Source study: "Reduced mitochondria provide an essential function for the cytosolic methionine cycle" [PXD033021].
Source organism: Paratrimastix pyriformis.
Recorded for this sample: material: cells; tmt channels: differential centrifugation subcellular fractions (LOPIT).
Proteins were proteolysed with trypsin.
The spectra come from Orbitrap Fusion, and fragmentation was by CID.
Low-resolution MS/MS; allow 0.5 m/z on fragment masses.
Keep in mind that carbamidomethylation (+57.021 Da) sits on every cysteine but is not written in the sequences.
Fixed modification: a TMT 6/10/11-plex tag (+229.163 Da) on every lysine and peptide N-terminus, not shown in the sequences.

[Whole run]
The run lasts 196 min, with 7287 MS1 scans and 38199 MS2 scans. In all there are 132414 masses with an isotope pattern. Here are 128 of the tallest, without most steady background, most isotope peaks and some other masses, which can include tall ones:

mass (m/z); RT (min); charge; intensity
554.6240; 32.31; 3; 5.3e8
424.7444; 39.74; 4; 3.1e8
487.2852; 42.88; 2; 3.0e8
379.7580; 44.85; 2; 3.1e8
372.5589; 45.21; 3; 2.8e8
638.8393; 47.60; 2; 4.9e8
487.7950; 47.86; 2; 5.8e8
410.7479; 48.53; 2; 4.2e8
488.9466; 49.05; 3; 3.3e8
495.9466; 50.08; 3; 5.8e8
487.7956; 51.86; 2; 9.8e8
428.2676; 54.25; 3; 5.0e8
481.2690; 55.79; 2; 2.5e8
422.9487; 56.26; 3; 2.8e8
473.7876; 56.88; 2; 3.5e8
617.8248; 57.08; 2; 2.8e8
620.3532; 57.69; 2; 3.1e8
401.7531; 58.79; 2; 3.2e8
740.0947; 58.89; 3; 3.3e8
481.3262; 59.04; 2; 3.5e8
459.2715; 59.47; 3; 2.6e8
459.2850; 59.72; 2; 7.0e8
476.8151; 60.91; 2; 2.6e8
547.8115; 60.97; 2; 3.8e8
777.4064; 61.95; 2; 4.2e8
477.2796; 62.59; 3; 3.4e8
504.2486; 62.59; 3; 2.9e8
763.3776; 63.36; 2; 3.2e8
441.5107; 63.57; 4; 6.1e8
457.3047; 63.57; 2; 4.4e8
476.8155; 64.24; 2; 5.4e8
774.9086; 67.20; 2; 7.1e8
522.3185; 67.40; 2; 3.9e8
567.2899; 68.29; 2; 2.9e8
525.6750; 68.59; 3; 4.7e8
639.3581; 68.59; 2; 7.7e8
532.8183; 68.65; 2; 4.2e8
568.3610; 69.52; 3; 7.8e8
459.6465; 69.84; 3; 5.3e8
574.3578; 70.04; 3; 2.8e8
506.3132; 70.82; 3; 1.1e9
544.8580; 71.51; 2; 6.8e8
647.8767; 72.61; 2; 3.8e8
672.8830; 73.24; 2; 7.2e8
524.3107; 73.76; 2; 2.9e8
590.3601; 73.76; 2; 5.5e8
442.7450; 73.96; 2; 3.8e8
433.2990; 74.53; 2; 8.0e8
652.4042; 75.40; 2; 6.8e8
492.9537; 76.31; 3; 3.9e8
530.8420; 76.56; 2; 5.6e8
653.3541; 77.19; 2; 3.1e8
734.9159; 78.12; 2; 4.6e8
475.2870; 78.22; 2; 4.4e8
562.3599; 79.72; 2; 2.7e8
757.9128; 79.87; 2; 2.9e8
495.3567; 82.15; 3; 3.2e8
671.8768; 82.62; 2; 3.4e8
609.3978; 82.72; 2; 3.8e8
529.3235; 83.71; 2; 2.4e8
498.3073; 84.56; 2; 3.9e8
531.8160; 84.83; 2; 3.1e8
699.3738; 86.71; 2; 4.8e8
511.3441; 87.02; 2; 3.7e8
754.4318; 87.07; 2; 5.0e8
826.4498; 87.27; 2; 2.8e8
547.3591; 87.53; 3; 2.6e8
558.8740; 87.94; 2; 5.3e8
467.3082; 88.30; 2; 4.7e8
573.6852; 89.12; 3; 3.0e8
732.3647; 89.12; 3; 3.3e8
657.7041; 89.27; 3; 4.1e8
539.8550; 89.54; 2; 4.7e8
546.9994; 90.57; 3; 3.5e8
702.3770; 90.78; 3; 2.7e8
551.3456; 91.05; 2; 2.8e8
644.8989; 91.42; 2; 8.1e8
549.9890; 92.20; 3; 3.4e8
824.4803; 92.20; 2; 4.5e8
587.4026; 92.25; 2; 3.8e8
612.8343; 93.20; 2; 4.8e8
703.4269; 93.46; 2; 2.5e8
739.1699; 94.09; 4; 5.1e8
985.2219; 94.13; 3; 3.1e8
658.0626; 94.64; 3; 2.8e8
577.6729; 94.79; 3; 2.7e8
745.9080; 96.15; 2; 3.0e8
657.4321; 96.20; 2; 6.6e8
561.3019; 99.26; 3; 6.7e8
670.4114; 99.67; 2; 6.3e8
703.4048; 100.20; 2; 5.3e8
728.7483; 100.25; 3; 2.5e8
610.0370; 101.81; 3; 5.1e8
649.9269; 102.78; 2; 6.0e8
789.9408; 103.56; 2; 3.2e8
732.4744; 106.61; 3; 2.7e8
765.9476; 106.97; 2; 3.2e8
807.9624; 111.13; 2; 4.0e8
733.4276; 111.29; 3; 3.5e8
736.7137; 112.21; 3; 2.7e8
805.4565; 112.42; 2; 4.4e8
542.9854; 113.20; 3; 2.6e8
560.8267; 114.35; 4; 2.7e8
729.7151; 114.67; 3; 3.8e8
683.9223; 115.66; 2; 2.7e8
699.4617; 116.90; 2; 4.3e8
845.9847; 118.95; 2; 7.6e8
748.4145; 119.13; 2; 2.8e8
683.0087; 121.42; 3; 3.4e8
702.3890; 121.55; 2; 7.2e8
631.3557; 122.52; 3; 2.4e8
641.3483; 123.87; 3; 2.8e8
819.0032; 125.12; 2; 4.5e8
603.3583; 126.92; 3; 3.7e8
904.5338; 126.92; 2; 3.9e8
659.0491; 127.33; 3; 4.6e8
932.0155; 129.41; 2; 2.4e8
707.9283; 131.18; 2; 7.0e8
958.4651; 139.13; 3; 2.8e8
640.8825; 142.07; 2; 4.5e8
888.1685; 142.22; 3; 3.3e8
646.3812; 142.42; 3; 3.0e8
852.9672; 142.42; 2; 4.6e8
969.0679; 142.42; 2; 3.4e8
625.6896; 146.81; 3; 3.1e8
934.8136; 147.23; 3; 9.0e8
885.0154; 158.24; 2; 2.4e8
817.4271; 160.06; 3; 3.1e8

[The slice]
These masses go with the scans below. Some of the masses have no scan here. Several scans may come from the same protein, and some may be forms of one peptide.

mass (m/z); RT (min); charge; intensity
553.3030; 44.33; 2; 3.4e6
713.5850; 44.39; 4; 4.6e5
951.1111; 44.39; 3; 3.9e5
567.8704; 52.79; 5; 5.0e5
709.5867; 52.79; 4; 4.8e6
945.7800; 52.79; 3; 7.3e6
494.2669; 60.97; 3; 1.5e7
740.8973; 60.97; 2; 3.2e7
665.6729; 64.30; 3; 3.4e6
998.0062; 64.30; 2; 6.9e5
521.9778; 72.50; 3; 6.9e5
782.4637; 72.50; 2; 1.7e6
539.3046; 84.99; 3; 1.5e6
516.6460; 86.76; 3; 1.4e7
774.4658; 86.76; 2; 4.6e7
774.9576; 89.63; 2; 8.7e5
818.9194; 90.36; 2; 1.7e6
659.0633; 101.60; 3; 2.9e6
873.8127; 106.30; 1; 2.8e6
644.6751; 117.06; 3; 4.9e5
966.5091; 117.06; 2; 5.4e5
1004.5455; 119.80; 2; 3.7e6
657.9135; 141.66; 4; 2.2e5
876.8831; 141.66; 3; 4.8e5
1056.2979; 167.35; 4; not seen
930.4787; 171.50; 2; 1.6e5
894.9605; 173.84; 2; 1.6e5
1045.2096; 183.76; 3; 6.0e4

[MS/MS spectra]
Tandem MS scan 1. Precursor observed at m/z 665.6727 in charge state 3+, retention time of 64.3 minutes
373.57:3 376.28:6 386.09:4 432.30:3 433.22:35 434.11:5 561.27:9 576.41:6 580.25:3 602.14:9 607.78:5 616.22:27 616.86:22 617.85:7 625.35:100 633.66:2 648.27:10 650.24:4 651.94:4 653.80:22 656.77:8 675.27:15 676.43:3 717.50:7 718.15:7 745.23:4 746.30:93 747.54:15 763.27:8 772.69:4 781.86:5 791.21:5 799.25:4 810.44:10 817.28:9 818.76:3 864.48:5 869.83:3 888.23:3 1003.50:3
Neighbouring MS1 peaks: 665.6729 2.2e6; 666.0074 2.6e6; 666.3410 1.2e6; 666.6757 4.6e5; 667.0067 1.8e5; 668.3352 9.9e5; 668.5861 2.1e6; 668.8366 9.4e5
Shortlist:
1. GTGMVAPCQTDSQGK, confident, 99%
From: Tenascin (PAPYR_951, A0ABQ8UT77)
Ion assignments: y_1 376.28; y_2 433.22; y_2 M+1 434.11; y_3 561.27; b_10-H2O²⁺ 607.78; b_10²⁺ 616.86; y_9²⁺ 625.35; y_4 648.27; b_5 675.27; b_5 M+1 676.43; b_6 746.30; y_5 763.27; b_13²⁺ 781.86; b_14²⁺ 810.44; y_6 864.48; b_8 1003.50

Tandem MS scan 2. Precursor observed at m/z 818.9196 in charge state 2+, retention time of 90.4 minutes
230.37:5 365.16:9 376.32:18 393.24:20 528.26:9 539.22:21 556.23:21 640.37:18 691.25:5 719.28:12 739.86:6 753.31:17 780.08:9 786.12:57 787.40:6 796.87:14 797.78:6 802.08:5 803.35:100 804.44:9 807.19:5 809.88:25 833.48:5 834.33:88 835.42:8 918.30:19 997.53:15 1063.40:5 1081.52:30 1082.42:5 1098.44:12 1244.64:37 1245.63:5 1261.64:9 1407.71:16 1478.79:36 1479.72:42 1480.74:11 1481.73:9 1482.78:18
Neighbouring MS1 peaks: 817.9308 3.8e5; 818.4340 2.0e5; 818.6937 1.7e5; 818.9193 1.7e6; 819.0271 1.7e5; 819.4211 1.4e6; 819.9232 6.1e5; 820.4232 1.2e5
Shortlist:
1. YYYDYTYK, confident, 99%
From: Tenascin (PAPYR_951, A0ABQ8UT77)
Ion assignments: a_1 365.16; y_1 376.32; b_1 393.24; a_2 528.26; y_2 539.22; b_2 556.23; y_3 640.37; a_3 691.25; b_3 719.28; y_4 803.35; y_4 M+1 804.44; precursor-H2O²⁺ 809.88; b_4 834.33; b_4 M+1 835.42; y_5 918.30; b_5 997.53; y_6-H2O 1063.40; y_6 1081.52; y_6 M+1 1082.42; b_6 1098.44; y_7 1244.64; y_7 M+1 1245.63; b_7 1261.64

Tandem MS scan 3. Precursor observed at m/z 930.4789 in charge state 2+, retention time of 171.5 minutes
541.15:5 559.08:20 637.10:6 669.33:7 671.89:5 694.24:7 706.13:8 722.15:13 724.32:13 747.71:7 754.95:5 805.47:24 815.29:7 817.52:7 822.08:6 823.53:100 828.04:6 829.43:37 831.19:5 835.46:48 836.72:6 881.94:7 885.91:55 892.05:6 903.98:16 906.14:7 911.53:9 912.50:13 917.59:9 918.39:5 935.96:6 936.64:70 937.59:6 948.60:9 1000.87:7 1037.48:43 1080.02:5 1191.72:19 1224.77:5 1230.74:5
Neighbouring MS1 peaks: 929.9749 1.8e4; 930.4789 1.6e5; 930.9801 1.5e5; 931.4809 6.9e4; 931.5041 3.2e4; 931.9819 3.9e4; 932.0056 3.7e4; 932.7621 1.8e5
Shortlist:
1. IYMSVLPSAGMDYLA, fairly confident, 90%
From: Tenascin (PAPYR_951, A0ABQ8UT77)
Ion assignments: y_6 669.33; b_4 724.32; b_5-H2O 805.47; b_5 823.53; b_6 936.64; b_6 M+1 937.59; y_10 1037.48; b_9 1191.72; b_10-H2O 1230.74

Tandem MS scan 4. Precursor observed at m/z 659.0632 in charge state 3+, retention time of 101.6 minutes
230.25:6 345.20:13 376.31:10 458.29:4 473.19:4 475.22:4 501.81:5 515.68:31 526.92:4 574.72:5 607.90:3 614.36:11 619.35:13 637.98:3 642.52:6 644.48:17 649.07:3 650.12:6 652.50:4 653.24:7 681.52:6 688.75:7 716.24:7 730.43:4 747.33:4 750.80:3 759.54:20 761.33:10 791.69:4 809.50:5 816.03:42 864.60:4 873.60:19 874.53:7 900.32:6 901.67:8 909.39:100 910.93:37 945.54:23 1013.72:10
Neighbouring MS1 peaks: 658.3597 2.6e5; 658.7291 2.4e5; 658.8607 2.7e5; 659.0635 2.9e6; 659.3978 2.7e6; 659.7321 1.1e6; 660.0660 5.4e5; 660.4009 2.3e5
Shortlist:
1. DLGVFLRPTQGSVK, confident, 99%
From: Tenascin (PAPYR_951, A0ABQ8UT77)
Ion assignments: b_1 345.20; y_1 376.31; y_7²⁺ 473.19; y_2 475.22; b_7²⁺ 515.68; y_9²⁺ 607.90; b_4 614.36; y_4 619.35; y_10²⁺ 681.52; y_5-NH3 730.43; y_5 747.33; y_12²⁺ 759.54; b_5 761.33; y_13²⁺ 816.03; b_6 874.53; y_7 945.54

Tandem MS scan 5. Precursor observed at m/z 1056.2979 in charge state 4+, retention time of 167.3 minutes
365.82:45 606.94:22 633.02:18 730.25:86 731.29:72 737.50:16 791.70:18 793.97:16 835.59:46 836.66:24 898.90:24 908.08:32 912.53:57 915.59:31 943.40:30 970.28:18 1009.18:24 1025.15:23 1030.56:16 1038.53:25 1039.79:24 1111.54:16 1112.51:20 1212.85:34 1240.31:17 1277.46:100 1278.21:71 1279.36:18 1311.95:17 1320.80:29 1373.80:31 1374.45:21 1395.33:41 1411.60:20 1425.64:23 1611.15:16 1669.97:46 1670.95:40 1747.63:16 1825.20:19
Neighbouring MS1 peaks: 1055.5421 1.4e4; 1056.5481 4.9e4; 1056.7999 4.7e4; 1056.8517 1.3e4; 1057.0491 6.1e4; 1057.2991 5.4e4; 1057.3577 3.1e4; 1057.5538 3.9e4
Shortlist:
1. VWLDTAPVTCPLSPPSAPIATVTSFN[Deamidated]YYNVPPCK, tentative, 60%
2. VWLDTAPVTCPLSPPSAPIATVTSFNYYN[Deamidated]VPPCK, doubtful, 10%
3. other, doubtful, 30%
From: Tenascin (PAPYR_951, A0ABQ8UT77), if the peptide is right
Ion assignments under the best match: y_4²⁺ 365.82; b_9²⁺ 606.94; y_4 730.25; b_6 915.59; y_6 943.40; b_8 1111.54; b_9 1212.85; y_21²⁺ 1277.46; y_22-H2O²⁺ 1311.95; y_22²⁺ 1320.80; y_24²⁺ 1425.64; b_13 1669.97; b_13 M+1 1670.95

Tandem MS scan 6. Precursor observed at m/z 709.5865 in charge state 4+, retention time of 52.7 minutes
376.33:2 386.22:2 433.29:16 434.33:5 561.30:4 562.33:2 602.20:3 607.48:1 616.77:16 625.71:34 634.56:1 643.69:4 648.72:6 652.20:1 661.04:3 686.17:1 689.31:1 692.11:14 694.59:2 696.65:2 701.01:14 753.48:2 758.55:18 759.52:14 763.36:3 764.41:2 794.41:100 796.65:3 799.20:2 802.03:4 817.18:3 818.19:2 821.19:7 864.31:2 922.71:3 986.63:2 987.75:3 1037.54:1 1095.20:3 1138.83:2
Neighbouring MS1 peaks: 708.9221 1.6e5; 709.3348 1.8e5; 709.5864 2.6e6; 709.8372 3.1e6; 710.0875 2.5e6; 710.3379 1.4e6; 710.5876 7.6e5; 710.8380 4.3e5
Against scan 1, the neutral mass is about 840.32 Da heavier. The peaks in common include scan 1's y_1, y_2, y_3, y_5 and y_9²⁺.
Shortlist:
1. TGQEHCQGTGMVAPCQTDSQGK, confident, 99%
From: Tenascin (PAPYR_951, A0ABQ8UT77)
Ion assignments: y_1 376.33; y_2 433.29; y_2 M+1 434.33; y_3 561.30; y_3 M+1 562.33; y_9²⁺ 625.71; y_10²⁺ 661.04; b_12²⁺ 758.55; y_5 763.36; b_15²⁺ 922.71; b_16²⁺ 986.63

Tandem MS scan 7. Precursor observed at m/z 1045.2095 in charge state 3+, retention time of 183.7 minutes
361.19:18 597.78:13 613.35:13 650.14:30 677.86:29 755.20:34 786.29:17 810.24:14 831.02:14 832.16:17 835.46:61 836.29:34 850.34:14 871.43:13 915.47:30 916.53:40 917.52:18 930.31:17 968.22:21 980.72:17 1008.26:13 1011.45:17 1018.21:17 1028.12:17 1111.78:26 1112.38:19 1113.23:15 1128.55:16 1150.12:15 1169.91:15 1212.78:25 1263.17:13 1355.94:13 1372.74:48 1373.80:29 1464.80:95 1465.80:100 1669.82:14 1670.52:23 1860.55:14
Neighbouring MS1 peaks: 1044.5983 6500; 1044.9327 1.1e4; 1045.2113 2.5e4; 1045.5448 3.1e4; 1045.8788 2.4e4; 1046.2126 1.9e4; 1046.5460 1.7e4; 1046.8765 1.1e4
Shortlist:
1. VWLDTAPVTCPLSPPSAPIATVTSFNY, fairly confident, 90%
From: Tenascin (PAPYR_951, A0ABQ8UT77)
Ion assignments: y_5-H2O 613.35; b_13²⁺ 835.46; b_6 915.47; b_17²⁺ 1011.45; b_8 1111.78; y_10 1112.38; y_10 M+1 1113.23; b_9 1212.78; b_10 1372.74; b_10 M+1 1373.80; y_14 1464.80; y_14 M+1 1465.80; b_13 1669.82

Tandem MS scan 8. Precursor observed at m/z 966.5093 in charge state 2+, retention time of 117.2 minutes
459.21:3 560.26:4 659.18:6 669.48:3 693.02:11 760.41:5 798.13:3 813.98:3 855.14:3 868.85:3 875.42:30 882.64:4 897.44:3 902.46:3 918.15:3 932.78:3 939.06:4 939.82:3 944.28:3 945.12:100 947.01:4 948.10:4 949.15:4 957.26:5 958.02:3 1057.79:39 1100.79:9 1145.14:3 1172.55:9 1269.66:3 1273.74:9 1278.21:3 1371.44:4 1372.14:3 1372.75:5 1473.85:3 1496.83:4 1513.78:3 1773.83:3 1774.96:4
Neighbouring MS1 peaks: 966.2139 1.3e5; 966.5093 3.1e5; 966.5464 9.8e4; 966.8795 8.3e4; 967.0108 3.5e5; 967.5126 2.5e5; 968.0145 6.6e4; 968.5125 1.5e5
Shortlist:
1. TQTVTN[Deamidated]GVSYMFVVR, confident, 99%
From: Tenascin (PAPYR_951, A0ABQ8UT77)
Ion assignments: b_2 459.21; b_3 560.26; b_4 659.18; b_5 760.41; b_6 875.42; y_9 1057.79; b_9-H2O 1100.79; y_10 1172.55; y_11 1273.74; y_12 1372.75; y_13 1473.85

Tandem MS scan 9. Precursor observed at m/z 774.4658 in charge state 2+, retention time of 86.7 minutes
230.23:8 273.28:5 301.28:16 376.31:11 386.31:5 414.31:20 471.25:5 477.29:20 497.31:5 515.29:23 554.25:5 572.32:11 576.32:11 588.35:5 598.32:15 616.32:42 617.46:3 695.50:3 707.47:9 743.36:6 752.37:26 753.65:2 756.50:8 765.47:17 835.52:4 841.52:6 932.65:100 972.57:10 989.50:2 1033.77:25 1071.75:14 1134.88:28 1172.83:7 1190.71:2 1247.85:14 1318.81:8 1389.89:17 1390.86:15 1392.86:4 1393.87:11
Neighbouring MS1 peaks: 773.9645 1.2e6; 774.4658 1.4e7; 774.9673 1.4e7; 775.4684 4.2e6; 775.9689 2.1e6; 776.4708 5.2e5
Shortlist:
1. ALTTPQMVTK, confident, 99%
From: Tenascin (PAPYR_951, A0ABQ8UT77)
Ion assignments: a_1 273.28; b_1 301.28; y_1 376.31; a_2 386.31; b_2 414.31; y_2 477.29; b_3-H2O 497.31; b_3 515.29; y_3 576.32; a_4 588.35; b_4-H2O 598.32; b_4 616.32; b_4 M+1 617.46; b_5-H2O 695.50; y_4 707.47; precursor-H2O²⁺ 765.47; y_5 835.52; b_6 841.52; y_6 932.65; b_7 972.57; y_7 1033.77; b_8 1071.75; y_8 1134.88; b_9 1172.83; y_9 1247.85

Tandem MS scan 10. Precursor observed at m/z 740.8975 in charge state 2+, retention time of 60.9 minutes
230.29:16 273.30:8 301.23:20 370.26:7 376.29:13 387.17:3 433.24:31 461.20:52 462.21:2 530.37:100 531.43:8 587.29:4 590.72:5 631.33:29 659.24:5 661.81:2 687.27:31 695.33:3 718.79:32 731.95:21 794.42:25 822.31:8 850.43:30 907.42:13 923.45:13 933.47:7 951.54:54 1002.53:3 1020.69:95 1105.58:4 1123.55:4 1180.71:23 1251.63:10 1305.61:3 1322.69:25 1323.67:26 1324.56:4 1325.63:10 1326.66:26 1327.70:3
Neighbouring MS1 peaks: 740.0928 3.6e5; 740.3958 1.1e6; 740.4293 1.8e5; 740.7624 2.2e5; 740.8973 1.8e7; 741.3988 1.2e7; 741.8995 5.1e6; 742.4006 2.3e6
Shortlist:
1. ACPEYTPGK, confident, 99%
From: Tenascin (PAPYR_951, A0ABQ8UT77)
Ion assignments: a_1 273.30; b_1 301.23; y_1 376.29; y_2 or a_2 433.24; b_2 461.20; b_2 M+1 462.21; y_3 or a_3 530.37; y_8²⁺ 590.72; y_4 631.33; a_4 659.24; b_4 687.27; precursor-H2O²⁺ 731.95; y_5 794.42; a_5 822.31; b_5 850.43; y_6 923.45; b_6-H2O 933.47; b_6 951.54; y_7-H2O 1002.53; y_7 1020.69; b_8 1105.58; y_8 1180.71

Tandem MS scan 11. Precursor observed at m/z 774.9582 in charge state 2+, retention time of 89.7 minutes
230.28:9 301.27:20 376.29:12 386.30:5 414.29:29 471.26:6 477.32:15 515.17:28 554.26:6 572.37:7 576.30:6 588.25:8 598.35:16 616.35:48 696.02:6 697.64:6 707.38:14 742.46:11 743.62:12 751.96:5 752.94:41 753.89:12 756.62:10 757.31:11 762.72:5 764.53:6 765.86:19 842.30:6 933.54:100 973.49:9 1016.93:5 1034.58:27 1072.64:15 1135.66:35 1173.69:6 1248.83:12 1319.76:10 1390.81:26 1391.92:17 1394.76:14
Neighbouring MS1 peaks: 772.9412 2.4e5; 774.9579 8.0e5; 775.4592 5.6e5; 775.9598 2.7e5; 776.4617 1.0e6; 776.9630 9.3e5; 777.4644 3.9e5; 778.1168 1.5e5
Relative to scan 9, the neutral mass is about 0.98 Da heavier. The peaks in common include scan 9's b_1, b_2, b_3, b_4, y_1, y_2, y_3 and y_4.
Shortlist:
1. ALTTPQ[Deamidated]MVTK, confident, 98%
From: Tenascin (PAPYR_951, A0ABQ8UT77)
Ion assignments: b_1 301.27; y_1 376.29; a_2 386.30; b_2 414.29; y_2 477.32; b_3 515.17; y_3 576.30; b_4-H2O 598.35; b_4 616.35; y_4 707.38; precursor-H2O²⁺ 765.86; y_6 933.54; b_7 973.49; y_7 1034.58; b_8 1072.64; y_8 1135.66; b_9 1173.69; y_9 1248.83

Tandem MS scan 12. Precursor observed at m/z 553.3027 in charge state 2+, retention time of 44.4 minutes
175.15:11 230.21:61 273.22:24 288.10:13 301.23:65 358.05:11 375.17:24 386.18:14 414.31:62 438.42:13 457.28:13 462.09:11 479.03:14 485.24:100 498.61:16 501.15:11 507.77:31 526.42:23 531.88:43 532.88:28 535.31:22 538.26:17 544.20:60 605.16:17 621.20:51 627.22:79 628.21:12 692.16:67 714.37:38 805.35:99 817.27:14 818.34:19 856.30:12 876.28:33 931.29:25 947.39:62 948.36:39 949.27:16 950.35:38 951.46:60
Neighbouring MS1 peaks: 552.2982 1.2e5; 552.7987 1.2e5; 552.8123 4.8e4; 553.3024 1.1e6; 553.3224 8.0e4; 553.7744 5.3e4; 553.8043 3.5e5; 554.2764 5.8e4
Shortlist:
1. ALAAASCGR, confident, 99%
From: Tenascin (PAPYR_951, A0ABQ8UT77)
Ion assignments: y_1 175.15; a_1 273.22; b_1 301.23; y_3-NH3 375.17; a_2 386.18; b_2 414.31; a_3 457.28; y_4-NH3 462.09; y_4 479.03; b_3 485.24; b_4-H2O 538.26; precursor-H2O²⁺ 544.20; y_6 621.20; b_5 627.22; b_5 M+1 628.21; y_7 692.16; b_6 714.37; y_8 805.35; b_7-H2O 856.30; b_8 931.29

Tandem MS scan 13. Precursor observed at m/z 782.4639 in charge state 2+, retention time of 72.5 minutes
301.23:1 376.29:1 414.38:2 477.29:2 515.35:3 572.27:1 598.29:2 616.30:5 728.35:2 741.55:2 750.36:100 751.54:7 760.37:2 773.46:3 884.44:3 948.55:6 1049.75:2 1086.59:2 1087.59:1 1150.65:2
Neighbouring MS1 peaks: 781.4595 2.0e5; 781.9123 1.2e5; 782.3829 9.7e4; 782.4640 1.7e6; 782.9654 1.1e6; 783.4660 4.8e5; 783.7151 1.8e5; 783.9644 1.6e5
Compared with scan 9, the neutral mass is about 16.00 Da heavier. Shared peaks include scan 9's b_1, b_2, b_3, b_4, y_1 and y_2. Shifted by that mass: scan 9's y_6 to 948.55.
Shortlist:
1. ALTTPQM[Oxidation]VTK, fairly confident, 90%
From: Tenascin (PAPYR_951, A0ABQ8UT77)
Ion assignments: b_1 301.23; y_1 376.29; b_2 414.38; y_2 477.29; b_3 515.35; b_4 616.30; precursor-H2O²⁺ 773.46; y_6 948.55

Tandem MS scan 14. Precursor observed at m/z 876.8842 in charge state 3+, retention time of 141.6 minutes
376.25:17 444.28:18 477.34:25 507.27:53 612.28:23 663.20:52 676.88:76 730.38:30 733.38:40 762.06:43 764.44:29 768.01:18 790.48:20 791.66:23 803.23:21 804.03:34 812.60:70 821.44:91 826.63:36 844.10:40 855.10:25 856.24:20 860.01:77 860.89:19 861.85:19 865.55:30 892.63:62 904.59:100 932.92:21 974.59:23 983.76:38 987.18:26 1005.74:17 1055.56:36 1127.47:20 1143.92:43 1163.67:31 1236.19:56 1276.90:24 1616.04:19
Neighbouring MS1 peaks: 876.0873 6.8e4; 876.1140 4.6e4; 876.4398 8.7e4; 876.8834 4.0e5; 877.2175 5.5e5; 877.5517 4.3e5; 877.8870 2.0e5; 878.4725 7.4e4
Shortlist:
1. LTVIKPIELGTLAGTWTK, confident, 99%
From: Tenascin (PAPYR_951, A0ABQ8UT77)
Ion assignments: y_1 376.25; b_2 444.28; y_2 477.34; b_5²⁺ 507.27; b_7²⁺ 612.28; b_8²⁺ 676.88; b_9²⁺ 733.38; b_10²⁺ 762.06; y_4 764.44; b_11²⁺ 812.60; y_5 821.44; y_6 892.63; b_13²⁺ 904.59; b_14²⁺ 932.92; b_15-H2O²⁺ 974.59; b_15²⁺ 983.76; y_14²⁺ 987.18; y_7 1005.74; b_17²⁺ 1127.47; y_17²⁺ 1143.92; y_9 1163.67; y_10 1276.90; y_13 1616.04

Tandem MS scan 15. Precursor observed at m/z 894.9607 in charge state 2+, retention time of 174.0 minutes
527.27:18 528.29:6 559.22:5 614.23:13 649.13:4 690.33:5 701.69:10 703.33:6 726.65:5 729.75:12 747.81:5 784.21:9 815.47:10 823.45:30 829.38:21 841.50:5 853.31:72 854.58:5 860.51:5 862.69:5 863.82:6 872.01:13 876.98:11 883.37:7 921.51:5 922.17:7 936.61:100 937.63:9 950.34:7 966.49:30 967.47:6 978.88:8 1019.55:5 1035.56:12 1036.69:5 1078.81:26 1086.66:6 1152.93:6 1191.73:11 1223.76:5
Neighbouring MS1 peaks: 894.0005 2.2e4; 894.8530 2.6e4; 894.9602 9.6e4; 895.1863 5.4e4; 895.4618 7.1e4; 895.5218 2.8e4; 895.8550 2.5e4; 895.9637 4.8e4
Compared with scan 3, the neutral mass is about 71.04 Da lighter. Shared peaks include that scan's b_5, b_6 and b_9. Shifted by that mass: scan 3's y_10 to 966.49 (y_9 here).
Shortlist:
1. IYMSVLPSAGMDYL, fairly confident, 85%
2. other, doubtful, 15%
From: Tenascin (PAPYR_951, A0ABQ8UT77)
Ion assignments: b_5 823.45; y_8 853.31; b_6 936.61; b_6 M+1 937.63; y_9 966.49; y_9 M+1 967.47; b_9 1191.73

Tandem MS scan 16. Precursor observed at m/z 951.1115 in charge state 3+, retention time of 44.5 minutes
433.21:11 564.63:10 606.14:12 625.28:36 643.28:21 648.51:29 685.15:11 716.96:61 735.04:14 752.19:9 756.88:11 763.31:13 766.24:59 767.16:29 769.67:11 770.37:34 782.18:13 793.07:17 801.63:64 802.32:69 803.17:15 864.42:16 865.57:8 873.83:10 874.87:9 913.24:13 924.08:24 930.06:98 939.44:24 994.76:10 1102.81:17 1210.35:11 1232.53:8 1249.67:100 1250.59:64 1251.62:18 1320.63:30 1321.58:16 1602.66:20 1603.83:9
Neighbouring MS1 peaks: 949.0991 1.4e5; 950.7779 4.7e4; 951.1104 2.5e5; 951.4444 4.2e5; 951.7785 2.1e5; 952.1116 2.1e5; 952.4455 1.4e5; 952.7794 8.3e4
Relative to scan 6, the neutral mass is about 16.00 Da heavier. The peaks in common include scan 6's y_2, y_5 and y_9²⁺. Shifted by that mass, divided by the ion's charge: that scan's b_12²⁺ to 766.24, b_16²⁺ to 994.76.
Shortlist:
1. TGQEHCQGTGM[Oxidation]VAPCQTDSQGK, confident, 99%
From: Tenascin (PAPYR_951, A0ABQ8UT77)
Ion assignments: y_2 433.21; b_8²⁺ 564.63; y_9²⁺ 625.28; b_10²⁺ 643.28; y_4 648.51; b_11²⁺ 716.96; y_5 763.31; b_12²⁺ 766.24; b_5 782.18; b_13-H2O²⁺ 793.07; b_13²⁺ 802.32; y_6 864.42; y_6 M+1 865.57; b_15²⁺ 930.06; b_16²⁺ 994.76; b_18²⁺ 1102.81; b_20²⁺ or b_9-H2O 1210.35; y_20²⁺ or y_9-NH3 1232.53; y_9 1249.67; y_9 M+1 1250.59; y_10 1320.63; y_10 M+1 1321.58; b_13 1602.66; b_13 M+1 1603.83

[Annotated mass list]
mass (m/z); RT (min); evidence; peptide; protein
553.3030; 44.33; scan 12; ALAAASCGR; Tenascin (A0ABQ8UT77)
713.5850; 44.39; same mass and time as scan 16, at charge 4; TGQEHCQGTGM[Oxidation]VAPCQTDSQGK; Tenascin (A0ABQ8UT77)
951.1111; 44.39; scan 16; TGQEHCQGTGM[Oxidation]VAPCQTDSQGK; Tenascin (A0ABQ8UT77)
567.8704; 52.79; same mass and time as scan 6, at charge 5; TGQEHCQGTGMVAPCQTDSQGK; Tenascin (A0ABQ8UT77)
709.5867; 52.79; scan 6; TGQEHCQGTGMVAPCQTDSQGK; Tenascin (A0ABQ8UT77)
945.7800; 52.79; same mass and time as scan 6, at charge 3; TGQEHCQGTGMVAPCQTDSQGK; Tenascin (A0ABQ8UT77)
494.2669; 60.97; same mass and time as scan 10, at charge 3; ACPEYTPGK; Tenascin (A0ABQ8UT77)
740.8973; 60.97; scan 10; ACPEYTPGK; Tenascin (A0ABQ8UT77)
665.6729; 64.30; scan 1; GTGMVAPCQTDSQGK; Tenascin (A0ABQ8UT77)
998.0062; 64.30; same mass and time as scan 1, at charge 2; GTGMVAPCQTDSQGK; Tenascin (A0ABQ8UT77)
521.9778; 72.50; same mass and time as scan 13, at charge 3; ALTTPQM[Oxidation]VTK; Tenascin (A0ABQ8UT77)
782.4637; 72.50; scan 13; ALTTPQM[Oxidation]VTK; Tenascin (A0ABQ8UT77)
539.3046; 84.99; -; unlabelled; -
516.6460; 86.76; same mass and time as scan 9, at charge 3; ALTTPQMVTK; Tenascin (A0ABQ8UT77)
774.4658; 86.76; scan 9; ALTTPQMVTK; Tenascin (A0ABQ8UT77)
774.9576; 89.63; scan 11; ALTTPQ[Deamidated]MVTK; Tenascin (A0ABQ8UT77)
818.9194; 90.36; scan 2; YYYDYTYK; Tenascin (A0ABQ8UT77)
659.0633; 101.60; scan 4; DLGVFLRPTQGSVK; Tenascin (A0ABQ8UT77)
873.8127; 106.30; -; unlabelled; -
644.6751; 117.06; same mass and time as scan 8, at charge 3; TQTVTN[Deamidated]GVSYMFVVR; Tenascin (A0ABQ8UT77)
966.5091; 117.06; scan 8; TQTVTN[Deamidated]GVSYMFVVR; Tenascin (A0ABQ8UT77)
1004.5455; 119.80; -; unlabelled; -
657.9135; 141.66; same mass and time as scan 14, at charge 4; LTVIKPIELGTLAGTWTK; Tenascin (A0ABQ8UT77)
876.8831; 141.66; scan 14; LTVIKPIELGTLAGTWTK; Tenascin (A0ABQ8UT77)
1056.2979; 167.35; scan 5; VWLDTAPVTCPLSPPSAPIATVTSFN[Deamidated]YYNVPPCK (uncertain); Tenascin (A0ABQ8UT77), if the peptide is right
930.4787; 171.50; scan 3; IYMSVLPSAGMDYLA; Tenascin (A0ABQ8UT77)
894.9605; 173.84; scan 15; IYMSVLPSAGMDYL; Tenascin (A0ABQ8UT77)
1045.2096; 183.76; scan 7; VWLDTAPVTCPLSPPSAPIATVTSFNY; Tenascin (A0ABQ8UT77)

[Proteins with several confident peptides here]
- Scans 1, 2, 3, 4, 6, 7, 8, 9, 10, 11, 12, 13, 14, 15 and 16: 12 peptides of Tenascin (PAPYR_951, A0ABQ8UT77). These scans cover residues 952-978, 1291-1308, 1324-1332, 1354-1375, 1476-1499, 1690-1703, 1761-1770, 1786-1793 and 1858-1872 of its 3574 residues. Scan 5 may belong here too.